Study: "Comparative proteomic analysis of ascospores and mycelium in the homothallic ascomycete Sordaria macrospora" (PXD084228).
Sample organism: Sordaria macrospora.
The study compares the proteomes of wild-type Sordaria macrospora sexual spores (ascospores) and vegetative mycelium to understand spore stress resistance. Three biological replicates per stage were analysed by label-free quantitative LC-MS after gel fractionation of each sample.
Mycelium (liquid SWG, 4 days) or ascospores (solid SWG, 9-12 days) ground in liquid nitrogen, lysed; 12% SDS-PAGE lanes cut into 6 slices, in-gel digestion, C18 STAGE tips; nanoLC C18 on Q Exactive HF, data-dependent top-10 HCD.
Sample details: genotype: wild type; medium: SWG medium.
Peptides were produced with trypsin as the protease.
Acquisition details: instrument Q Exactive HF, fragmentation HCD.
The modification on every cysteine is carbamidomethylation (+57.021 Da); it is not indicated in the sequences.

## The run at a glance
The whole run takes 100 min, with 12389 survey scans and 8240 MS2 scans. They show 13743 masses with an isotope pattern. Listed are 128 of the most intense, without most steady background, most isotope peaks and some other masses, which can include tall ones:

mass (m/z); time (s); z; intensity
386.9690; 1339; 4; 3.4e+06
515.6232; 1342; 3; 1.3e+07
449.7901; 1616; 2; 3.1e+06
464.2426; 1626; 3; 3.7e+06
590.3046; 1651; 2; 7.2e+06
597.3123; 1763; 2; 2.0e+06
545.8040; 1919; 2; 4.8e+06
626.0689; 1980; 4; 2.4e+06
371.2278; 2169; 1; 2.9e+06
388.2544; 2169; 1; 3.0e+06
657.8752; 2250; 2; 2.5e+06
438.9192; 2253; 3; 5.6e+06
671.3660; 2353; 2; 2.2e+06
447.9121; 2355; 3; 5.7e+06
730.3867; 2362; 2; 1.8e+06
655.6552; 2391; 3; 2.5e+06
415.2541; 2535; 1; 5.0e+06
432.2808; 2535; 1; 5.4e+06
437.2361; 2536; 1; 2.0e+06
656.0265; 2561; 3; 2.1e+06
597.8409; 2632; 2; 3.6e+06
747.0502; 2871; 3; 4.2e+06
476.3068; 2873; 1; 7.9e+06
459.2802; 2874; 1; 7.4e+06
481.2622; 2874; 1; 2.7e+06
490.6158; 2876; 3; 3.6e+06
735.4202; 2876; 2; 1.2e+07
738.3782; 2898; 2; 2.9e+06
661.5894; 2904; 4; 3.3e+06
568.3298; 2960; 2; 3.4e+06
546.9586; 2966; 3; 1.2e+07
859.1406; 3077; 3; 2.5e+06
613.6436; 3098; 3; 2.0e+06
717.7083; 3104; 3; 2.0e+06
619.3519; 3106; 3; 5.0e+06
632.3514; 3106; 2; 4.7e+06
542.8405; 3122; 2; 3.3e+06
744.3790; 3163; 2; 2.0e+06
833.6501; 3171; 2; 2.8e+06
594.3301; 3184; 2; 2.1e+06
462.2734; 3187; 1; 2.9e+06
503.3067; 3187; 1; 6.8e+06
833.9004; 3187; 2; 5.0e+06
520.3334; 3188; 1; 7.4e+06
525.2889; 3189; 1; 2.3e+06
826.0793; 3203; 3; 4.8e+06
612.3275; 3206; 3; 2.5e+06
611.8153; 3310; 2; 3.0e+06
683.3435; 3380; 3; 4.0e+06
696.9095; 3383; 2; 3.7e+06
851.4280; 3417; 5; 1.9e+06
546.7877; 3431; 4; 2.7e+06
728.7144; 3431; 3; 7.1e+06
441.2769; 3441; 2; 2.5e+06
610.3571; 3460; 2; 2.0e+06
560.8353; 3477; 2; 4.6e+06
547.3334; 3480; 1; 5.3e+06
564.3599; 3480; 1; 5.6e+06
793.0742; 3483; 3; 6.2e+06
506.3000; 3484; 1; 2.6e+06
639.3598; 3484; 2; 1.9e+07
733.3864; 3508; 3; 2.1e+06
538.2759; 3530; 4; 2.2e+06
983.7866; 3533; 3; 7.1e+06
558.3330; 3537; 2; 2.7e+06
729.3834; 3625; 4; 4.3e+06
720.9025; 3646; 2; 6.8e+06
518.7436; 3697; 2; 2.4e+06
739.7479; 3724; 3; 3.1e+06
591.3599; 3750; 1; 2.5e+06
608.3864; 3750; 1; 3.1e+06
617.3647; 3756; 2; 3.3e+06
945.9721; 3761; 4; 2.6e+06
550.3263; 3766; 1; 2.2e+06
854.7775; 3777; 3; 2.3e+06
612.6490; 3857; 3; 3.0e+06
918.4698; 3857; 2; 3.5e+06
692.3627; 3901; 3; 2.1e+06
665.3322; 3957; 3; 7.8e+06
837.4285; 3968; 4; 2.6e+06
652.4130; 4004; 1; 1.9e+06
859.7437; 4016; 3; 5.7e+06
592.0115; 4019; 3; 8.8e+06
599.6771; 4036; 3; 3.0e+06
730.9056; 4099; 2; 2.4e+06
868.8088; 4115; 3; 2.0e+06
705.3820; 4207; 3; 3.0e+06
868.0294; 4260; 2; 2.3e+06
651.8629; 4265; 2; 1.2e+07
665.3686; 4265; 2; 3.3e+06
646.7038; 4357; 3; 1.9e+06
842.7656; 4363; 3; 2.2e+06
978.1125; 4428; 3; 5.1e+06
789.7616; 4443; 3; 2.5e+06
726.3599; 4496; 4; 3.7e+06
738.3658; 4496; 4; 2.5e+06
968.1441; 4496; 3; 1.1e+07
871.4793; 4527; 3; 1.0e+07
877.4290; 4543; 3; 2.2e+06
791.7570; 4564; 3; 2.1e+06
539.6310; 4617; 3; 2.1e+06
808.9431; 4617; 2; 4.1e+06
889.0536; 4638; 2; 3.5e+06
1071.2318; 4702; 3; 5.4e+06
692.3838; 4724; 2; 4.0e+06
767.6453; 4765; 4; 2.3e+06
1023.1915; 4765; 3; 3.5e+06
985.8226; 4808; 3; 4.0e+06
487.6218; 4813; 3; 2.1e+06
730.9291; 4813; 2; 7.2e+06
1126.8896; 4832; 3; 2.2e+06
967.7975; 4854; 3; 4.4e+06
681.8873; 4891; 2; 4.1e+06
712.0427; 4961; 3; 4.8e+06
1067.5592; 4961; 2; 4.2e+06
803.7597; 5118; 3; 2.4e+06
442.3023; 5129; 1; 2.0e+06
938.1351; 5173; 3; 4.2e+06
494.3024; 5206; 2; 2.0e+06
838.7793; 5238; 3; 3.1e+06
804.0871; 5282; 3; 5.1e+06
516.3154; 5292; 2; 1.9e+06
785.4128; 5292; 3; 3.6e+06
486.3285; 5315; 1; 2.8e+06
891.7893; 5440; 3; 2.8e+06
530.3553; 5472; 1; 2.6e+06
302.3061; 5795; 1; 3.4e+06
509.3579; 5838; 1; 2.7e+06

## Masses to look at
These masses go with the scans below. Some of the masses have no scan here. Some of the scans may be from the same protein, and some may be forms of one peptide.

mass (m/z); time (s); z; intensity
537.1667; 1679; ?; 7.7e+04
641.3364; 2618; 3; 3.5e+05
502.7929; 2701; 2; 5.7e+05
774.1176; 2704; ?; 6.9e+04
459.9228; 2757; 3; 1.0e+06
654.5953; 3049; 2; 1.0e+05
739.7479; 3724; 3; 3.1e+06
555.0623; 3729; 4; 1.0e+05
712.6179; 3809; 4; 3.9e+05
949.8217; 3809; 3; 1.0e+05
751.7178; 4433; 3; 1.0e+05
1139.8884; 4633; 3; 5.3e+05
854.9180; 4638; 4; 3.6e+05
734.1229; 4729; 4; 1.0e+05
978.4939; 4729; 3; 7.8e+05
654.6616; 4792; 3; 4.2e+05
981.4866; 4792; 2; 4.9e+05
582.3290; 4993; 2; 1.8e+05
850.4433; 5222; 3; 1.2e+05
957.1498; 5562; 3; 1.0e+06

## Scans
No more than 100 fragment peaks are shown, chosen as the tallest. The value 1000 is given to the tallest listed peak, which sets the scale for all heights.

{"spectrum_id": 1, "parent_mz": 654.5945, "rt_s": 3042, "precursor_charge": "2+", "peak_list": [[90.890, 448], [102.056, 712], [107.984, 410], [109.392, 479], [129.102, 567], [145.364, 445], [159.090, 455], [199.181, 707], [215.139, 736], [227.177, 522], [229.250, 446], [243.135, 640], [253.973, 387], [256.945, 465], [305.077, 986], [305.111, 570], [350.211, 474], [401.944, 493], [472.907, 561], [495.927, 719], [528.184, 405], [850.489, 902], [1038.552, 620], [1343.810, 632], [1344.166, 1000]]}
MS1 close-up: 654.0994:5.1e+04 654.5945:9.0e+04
Candidate peptides: no confident match

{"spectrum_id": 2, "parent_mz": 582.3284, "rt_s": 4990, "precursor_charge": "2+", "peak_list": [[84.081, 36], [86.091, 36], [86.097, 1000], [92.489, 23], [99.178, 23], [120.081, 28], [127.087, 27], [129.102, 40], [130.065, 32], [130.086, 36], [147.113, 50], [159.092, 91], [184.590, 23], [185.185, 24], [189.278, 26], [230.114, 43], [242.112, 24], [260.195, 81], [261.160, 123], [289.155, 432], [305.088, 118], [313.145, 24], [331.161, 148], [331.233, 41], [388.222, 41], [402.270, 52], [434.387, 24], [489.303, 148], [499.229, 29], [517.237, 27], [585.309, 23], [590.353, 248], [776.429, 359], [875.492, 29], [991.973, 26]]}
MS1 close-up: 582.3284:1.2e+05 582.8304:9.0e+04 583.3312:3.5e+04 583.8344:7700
Candidate peptides: none found

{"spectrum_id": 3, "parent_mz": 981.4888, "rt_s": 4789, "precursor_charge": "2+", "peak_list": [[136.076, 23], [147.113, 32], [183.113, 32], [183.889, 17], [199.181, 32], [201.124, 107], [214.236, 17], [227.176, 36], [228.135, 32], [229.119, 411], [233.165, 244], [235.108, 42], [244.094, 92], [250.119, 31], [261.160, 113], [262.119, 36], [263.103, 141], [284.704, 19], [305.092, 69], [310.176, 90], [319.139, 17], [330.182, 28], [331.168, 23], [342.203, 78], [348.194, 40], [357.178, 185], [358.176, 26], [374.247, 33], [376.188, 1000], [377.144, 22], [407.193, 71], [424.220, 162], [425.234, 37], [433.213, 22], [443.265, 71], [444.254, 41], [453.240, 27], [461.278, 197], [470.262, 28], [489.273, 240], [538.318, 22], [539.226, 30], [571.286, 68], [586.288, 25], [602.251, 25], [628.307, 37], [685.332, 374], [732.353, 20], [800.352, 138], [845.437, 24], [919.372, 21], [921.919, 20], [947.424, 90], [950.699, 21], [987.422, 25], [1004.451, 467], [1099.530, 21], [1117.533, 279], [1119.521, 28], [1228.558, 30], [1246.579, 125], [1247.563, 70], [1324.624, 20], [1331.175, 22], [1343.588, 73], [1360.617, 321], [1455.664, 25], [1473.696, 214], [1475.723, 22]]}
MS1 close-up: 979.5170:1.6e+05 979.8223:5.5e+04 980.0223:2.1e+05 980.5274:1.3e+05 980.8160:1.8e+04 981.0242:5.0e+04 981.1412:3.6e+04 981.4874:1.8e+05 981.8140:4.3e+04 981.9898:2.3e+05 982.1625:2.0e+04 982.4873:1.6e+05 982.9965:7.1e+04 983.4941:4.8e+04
Candidate peptides:
#1 LDFIINELGFDGGFNYK	99%
Matched peaks:
147.11 y1 +K
310.18 y2 +Y
424.22 y3 +N
571.29 y4 +F
628.31 y5 +G
685.33 y6 +G
800.35 y7 +D
947.42 y8 +F
1004.45 y9 +G
1117.53 y10 +L
1246.58 y11 +E
1360.62 y12 +N
1473.70 y13 +I
229.12 b2 +LD
376.19 b3 +F
489.27 b4 +I
845.44 b7 +INE
407.19 y3-NH3
987.42 y9-NH3
1099.53 y10-H2O
1228.56 y11-H2O
1343.59 y12-NH3
358.18 b3-H2O
201.12 a2
348.19 a3
461.28 a4
199.18 int. II-CO
227.18 int. II
228.14 int. IN
233.17 int. FI-CO
235.11 int. DF-CO
244.09 int. NE
261.16 int. FI
262.12 int. FN
263.10 int. DF
319.14 int. GFN
357.18 int. INE
374.25 int. FII
377.14 int. GFDG
470.26 int. IINE
136.08 imm. Y

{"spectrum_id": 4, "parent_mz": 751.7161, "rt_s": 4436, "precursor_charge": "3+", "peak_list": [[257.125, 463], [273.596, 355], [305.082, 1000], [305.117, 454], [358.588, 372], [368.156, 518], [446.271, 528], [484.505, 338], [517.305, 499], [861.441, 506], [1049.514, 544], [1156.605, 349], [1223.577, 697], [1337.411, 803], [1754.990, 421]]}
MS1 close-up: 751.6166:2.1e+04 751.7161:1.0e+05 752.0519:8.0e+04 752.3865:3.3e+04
Candidate peptides:
#1 EAGQAILSFLSSSTENTAGLTR	60%
Matched peaks:
446.27 y4
517.31 y5 +A
861.44 y8 +ENT
1049.51 y10 +ST
1223.58 y12 +SS
368.16 b4-H2O

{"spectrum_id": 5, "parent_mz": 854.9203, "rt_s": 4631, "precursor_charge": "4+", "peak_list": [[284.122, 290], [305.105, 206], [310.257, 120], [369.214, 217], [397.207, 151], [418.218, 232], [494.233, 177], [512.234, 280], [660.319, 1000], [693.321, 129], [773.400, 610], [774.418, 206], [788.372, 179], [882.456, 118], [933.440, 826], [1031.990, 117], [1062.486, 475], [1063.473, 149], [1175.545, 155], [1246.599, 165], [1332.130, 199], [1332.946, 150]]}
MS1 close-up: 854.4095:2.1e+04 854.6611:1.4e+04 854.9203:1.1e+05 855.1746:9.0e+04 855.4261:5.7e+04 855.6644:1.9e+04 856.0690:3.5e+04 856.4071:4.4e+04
Candidate peptides:
#1 LAPEGIDIYYENVGGEHLQAALECLNQWGR with an M+1 precursor	55%
Matched peaks:
418.22 y3 +WGR
660.32 y5 +NQ
773.40 y6 +L
933.44 y7 +C
1062.49 y8 +E
1175.55 y9 +L
1246.60 y10 +A
284.12 int. PEG
397.21 int. PEGI
512.23 int. PEGID

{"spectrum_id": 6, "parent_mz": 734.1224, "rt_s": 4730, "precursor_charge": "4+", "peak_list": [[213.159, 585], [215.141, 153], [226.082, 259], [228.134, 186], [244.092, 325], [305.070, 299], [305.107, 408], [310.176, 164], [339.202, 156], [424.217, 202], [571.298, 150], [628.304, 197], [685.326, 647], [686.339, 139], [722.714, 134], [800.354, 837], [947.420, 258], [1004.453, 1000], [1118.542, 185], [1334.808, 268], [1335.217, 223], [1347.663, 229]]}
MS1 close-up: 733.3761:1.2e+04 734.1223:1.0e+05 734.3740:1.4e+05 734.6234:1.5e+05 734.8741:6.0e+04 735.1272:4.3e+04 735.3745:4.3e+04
Against scan 3, this peptide measures about 971.50 Da heavier. Recurring here: scan 3's y2, y3, y5, y6, y7, y8 and y9. Shifted by that mass: that scan's b3 to 1347.66 (b13 here).
Candidate peptides:
#1 VIGSVGSDEKLDFIINELGFDGGFNYK	90%
Matched peaks:
310.18 y2 +YK
424.22 y3 +N
628.30 y5 +GF
685.33 y6 +G
800.35 y7 +D
947.42 y8 +F
1004.45 y9 +G
213.16 b2 +VI
1347.66 b13
339.20 b4-H2O
226.08 int. NE-H2O
228.13 int. IN
244.09 int. NE

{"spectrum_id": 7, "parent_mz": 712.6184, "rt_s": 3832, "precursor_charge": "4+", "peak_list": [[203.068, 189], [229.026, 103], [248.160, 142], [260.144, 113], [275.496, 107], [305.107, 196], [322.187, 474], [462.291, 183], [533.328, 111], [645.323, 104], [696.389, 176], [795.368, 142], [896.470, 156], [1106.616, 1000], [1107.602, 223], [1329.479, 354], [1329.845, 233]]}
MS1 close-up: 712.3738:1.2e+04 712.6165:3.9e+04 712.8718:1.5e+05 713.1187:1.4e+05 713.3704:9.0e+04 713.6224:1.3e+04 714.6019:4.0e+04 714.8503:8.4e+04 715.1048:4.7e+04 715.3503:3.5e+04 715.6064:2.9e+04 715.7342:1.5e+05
Candidate peptides:
#1 SDNADYKEGDLVIAHLPIAEYATLTK	90%
Matched peaks:
248.16 y2 +TK
462.29 y4 +TL
533.33 y5 +A
696.39 y6 +Y
896.47 y8 +AE
1106.62 y10 +PI
203.07 b2 +SD
322.19 int. IAH
645.32 int. PIAEYA

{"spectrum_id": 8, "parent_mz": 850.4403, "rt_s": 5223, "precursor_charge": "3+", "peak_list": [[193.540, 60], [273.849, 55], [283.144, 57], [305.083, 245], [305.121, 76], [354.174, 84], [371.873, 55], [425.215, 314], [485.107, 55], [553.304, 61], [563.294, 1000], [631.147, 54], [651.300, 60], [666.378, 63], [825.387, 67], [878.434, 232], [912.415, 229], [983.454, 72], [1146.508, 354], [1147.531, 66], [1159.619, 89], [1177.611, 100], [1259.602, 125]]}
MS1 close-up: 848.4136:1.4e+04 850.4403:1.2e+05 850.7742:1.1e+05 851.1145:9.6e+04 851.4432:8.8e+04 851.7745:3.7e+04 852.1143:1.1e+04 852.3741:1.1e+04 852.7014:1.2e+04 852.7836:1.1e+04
Candidate peptides:
#1 PNAAAPEGGLVLSILYASFDPYQR	99%
Matched peaks:
563.29 y4
825.39 y6 +FD
912.42 y7 +S
983.45 y8 +A
1146.51 y9 +Y
1259.60 y10 +L
283.14 b3 +PNA
354.17 b4 +A
425.22 b5 +A
651.30 b7 +PE
878.43 b10 +GGL
1177.61 b13 +VLS
1159.62 b13-H2O

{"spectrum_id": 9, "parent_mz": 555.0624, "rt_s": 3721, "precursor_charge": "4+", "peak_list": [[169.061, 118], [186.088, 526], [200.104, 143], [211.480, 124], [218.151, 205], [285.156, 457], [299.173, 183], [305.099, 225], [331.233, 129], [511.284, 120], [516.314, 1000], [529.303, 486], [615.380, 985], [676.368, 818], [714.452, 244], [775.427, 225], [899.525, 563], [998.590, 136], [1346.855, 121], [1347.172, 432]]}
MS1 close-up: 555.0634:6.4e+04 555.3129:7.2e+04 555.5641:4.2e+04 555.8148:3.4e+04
Candidate peptides:
#1 KGETIFVSSAAGAVGQVVGQIAK	90%
Matched peaks:
218.15 y2 +AK
331.23 y3 +I
516.31 y5 +GQ
615.38 y6 +V
714.45 y7 +V
899.53 y9 +GQ
998.59 y10 +V
529.30 b5
676.37 b6 +F
775.43 b7 +V
511.28 b5-H2O
186.09 int. GQ
200.10 int. AAG
285.16 int. VGQ
299.17 int. GQI

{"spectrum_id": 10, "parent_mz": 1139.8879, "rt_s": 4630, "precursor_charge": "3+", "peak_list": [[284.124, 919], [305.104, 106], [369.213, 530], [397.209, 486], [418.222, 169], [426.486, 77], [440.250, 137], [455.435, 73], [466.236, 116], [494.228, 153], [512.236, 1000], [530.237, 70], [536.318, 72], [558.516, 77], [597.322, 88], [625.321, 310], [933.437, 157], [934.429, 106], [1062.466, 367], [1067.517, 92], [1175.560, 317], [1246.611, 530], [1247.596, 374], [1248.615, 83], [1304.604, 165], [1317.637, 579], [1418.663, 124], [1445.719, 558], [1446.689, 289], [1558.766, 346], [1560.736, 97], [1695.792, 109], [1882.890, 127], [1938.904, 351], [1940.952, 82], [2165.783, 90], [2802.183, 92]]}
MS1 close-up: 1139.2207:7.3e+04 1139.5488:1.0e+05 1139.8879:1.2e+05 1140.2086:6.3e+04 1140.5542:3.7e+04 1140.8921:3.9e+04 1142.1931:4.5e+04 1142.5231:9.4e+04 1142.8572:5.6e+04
Candidate peptides:
#1 LAPEGIDIYYEN[Deamidated]VGGEHLQAALECLNQWGR with an M+1 precursor	85%
Matched peaks:
418.22 y3 +WGR
933.44 y7
1062.47 y8 +E
1175.56 y9 +L
1246.61 y10 +A
1317.64 y11 +A
1445.72 y12 +Q
1558.77 y13 +L
1938.90 y17
1304.60 y22 2+
1418.66 y24 2+ +DI
284.12 int. PEG
397.21 int. PEGI
512.24 int. PEGID
625.32 int. PEGIDI

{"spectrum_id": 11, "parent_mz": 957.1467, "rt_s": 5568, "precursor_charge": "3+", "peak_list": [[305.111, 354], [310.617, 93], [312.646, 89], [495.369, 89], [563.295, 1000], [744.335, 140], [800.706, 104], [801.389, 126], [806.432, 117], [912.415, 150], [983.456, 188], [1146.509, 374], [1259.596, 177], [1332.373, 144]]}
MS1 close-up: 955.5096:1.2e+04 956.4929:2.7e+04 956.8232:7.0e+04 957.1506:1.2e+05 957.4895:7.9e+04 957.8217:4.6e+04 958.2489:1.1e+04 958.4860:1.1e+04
Candidate peptides:
#1 GFDPNAAAPEGGLVLSILYASFDPYQR with an M+1 precursor	60%
Matched peaks:
563.30 y4
912.42 y7 +SFD
983.46 y8 +A
1146.51 y9 +Y
1259.60 y10 +L
744.34 b8

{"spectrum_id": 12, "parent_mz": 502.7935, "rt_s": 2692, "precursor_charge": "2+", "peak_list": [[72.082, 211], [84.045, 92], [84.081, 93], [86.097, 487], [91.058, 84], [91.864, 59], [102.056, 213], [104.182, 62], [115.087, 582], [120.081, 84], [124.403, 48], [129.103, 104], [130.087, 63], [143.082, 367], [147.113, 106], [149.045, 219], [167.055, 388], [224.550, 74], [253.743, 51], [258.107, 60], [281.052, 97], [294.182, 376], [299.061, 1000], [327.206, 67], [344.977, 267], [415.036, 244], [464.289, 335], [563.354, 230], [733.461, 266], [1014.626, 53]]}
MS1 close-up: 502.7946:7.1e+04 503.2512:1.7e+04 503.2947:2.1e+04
Candidate peptides:
#1 AAEGLVGIFK	99%
Matched peaks:
147.11 y1 +K
294.18 y2 +F
464.29 y4 +GI
563.35 y5 +V
733.46 y7 +GL
143.08 b2 +AA
129.10 y1-H2O
130.09 y1-NH3
115.09 a2
258.11 int. AEG
327.21 int. GLVG
72.08 imm. V
84.05 imm. E-H2O
84.08 imm. K-NH3
86.10 imm. L/I
102.06 imm. E
120.08 imm. F

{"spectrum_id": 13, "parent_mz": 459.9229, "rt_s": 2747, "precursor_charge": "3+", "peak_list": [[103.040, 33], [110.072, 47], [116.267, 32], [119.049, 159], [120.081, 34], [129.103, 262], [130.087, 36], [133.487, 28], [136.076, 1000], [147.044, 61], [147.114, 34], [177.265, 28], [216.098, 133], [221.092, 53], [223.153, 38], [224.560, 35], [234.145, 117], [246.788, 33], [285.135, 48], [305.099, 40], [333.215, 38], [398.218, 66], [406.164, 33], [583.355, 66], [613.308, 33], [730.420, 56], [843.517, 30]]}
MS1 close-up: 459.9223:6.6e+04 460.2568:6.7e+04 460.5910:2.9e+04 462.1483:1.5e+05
Candidate peptides:
#1 YGVTNLFHIVSK	99%
Matched peaks:
147.11 y1 +K
234.15 y2 +S
333.22 y3 +V
583.36 y5 +HI
730.42 y6 +F
843.52 y7 +L
221.09 b2 +YG
129.10 y1-H2O
130.09 y1-NH3
216.10 int. TN
285.14 int. FH
398.22 int. LFH
110.07 imm. H
120.08 imm. F
136.08 imm. Y

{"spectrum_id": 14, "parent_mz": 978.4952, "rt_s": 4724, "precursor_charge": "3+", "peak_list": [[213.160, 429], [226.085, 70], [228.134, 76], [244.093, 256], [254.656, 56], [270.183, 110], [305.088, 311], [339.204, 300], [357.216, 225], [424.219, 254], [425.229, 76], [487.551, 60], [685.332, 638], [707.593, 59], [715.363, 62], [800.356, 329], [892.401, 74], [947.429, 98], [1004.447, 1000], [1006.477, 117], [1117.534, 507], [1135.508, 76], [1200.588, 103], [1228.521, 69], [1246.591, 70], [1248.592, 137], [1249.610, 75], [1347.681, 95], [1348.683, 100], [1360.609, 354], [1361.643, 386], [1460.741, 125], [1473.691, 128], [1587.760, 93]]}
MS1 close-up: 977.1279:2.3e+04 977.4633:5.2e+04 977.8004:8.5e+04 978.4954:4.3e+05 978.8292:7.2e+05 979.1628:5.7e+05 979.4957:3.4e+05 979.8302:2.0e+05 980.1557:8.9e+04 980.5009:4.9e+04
The same neutral mass as scan 6, in a different charge state and at about the same time. Shared peaks include scan 6's b2, b13, y3, y6, y7, y8 and y9.
Candidate peptides:
#1 VIGSVGSDEKLDFIINELGFDGGFNYK	99%
Matched peaks:
424.22 y3 +NYK
685.33 y6 +GGF
800.36 y7 +D
947.43 y8 +F
1004.45 y9 +G
1117.53 y10 +L
1246.59 y11 +E
1360.61 y12 +N
1473.69 y13 +I
213.16 b2 +VI
270.18 b3 +G
357.22 b4 +S
715.36 b8
1347.68 b13
1460.74 b14 +I
339.20 b4-H2O
228.13 int. IN
244.09 int. NE
1348.68 b13 13C

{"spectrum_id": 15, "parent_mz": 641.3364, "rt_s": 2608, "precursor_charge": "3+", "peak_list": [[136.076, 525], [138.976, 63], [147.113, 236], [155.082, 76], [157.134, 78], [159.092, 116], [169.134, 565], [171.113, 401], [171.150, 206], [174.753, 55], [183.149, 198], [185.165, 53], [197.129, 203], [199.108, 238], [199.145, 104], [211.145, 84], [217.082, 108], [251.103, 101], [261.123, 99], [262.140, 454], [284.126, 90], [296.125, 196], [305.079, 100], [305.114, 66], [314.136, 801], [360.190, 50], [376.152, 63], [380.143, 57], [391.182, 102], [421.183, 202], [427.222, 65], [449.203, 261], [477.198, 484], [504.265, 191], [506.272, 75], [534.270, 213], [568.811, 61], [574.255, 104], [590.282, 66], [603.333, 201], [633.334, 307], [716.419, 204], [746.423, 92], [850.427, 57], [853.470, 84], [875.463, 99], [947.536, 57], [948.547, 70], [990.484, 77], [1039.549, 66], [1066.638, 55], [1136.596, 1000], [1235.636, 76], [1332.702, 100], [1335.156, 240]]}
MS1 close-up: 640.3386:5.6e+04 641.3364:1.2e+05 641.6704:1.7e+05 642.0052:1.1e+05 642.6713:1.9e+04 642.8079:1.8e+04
Candidate peptides:
#1 IPTDYPVPGEHLVIEDK	99%
Matched peaks:
147.11 y1 +K
262.14 y2 +D
391.18 y3 +E
504.27 y4 +I
603.33 y5 +V
716.42 y6 +L
853.47 y7 +H
1039.55 y9 +GE
1136.60 y10 +P
568.81 y10 2+
1332.70 y12 +PV
211.15 b2 +IP
427.22 b4 +TD
590.28 b5 +Y
183.15 a2
284.13 int. PGE
296.13 int. PTD-H2O
314.14 int. PTD
360.19 int. YPV
376.15 int. DYP
380.14 int. TDY
421.18 int. PGEH
477.20 int. PTDY
534.27 int. PGEHL
574.26 int. PTDYP
633.33 int. PGEHLV
136.08 imm. Y

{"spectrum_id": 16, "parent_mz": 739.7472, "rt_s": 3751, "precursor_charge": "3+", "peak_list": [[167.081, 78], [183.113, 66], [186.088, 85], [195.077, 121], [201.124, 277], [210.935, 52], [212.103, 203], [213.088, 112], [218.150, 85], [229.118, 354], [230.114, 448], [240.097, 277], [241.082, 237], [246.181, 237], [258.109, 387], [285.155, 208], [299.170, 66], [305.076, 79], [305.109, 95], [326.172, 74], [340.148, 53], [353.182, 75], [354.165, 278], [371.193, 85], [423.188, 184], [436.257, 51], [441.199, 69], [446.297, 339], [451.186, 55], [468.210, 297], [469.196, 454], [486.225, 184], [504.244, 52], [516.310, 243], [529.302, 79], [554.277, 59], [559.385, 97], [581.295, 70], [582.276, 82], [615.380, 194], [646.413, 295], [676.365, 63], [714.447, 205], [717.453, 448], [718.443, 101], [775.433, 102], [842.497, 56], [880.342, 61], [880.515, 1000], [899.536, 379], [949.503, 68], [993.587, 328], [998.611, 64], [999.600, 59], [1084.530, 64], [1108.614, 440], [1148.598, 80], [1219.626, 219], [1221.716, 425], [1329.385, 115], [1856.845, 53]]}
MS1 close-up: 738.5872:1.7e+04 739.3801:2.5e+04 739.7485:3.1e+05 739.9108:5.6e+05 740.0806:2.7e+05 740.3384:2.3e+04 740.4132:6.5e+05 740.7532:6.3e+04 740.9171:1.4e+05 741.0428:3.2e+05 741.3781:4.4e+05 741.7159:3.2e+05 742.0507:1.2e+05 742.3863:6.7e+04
Same neutral mass as scan 9, in a different charge state and at about the same time. The peaks in common include that scan's b6, b7, y2, y5, y6, y7, y9 and y10.
Candidate peptides:
#1 KGETIFVSSAAGAVGQVVGQIAK	99%
Matched peaks:
218.15 y2 +AK
516.31 y5 +GQI
615.38 y6 +V
714.45 y7 +V
842.50 y8 +Q
899.54 y9 +G
998.61 y10 +V
529.30 b5
676.37 b6 +F
775.43 b7 +V
949.50 b9 +SS
1148.60 b12 +AAG
1219.63 b13 +A
201.12 y2-NH3

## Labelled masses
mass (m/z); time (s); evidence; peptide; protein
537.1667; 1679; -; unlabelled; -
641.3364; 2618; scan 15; IPTDYPVPGEHLVIEDK; Dehydrogenase FUB6 (A0A8S8ZIN7)
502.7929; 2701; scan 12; AAEGLVGIFK; Dehydrogenase FUB6 (A0A8S8ZIN7)
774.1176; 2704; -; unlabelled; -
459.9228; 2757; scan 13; YGVTNLFHIVSK; Dehydrogenase FUB6 (A0A8S8ZIN7)
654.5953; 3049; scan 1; unlabelled; -
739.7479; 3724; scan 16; KGETIFVSSAAGAVGQVVGQIAK; Dehydrogenase FUB6 (A0A8S8ZIN7)
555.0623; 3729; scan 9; KGETIFVSSAAGAVGQVVGQIAK; Dehydrogenase FUB6 (A0A8S8ZIN7)
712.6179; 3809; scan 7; SDNADYKEGDLVIAHLPIAEYATLTK; Dehydrogenase FUB6 (A0A8S8ZIN7)
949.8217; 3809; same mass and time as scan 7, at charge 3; SDNADYKEGDLVIAHLPIAEYATLTK; Dehydrogenase FUB6 (A0A8S8ZIN7)
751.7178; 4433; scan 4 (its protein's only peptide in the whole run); EAGQAILSFLSSSTENTAGLTR (uncertain); NADP-dependent oxidoreductase domain-containing protein (A0A8S9A1G3), if the peptide is right (rests on one peptide)
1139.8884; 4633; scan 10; LAPEGIDIYYEN[Deamidated]VGGEHLQAALECLNQWGR with an M+1 precursor; Dehydrogenase FUB6 (A0A8S8ZIN7)
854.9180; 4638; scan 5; LAPEGIDIYYENVGGEHLQAALECLNQWGR with an M+1 precursor (uncertain); Dehydrogenase FUB6 (A0A8S8ZIN7), if the peptide is right
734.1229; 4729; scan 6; VIGSVGSDEKLDFIINELGFDGGFNYK; Dehydrogenase FUB6 (A0A8S8ZIN7)
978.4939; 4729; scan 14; VIGSVGSDEKLDFIINELGFDGGFNYK; Dehydrogenase FUB6 (A0A8S8ZIN7)
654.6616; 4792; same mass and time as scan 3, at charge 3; LDFIINELGFDGGFNYK; Dehydrogenase FUB6 (A0A8S8ZIN7)
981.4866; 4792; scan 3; LDFIINELGFDGGFNYK; Dehydrogenase FUB6 (A0A8S8ZIN7)
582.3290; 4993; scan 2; unlabelled; -
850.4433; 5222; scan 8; PNAAAPEGGLVLSILYASFDPYQR; Dehydrogenase FUB6 (A0A8S8ZIN7)
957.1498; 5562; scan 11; GFDPNAAAPEGGLVLSILYASFDPYQR with an M+1 precursor (uncertain); Dehydrogenase FUB6 (A0A8S8ZIN7), if the peptide is right

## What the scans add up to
- Scans 3, 6, 7, 8, 9, 10, 12, 13, 14, 15 and 16: 9 peptides of Dehydrogenase FUB6 (SMACR_05844, A0A8S8ZIN7). These scans cover residues 14-30, 34-57, 89-114, 160-182, 188-214, 225-254, 272-283 and 331-340 of its 354 residues. Scans 5 and 11 may belong here too.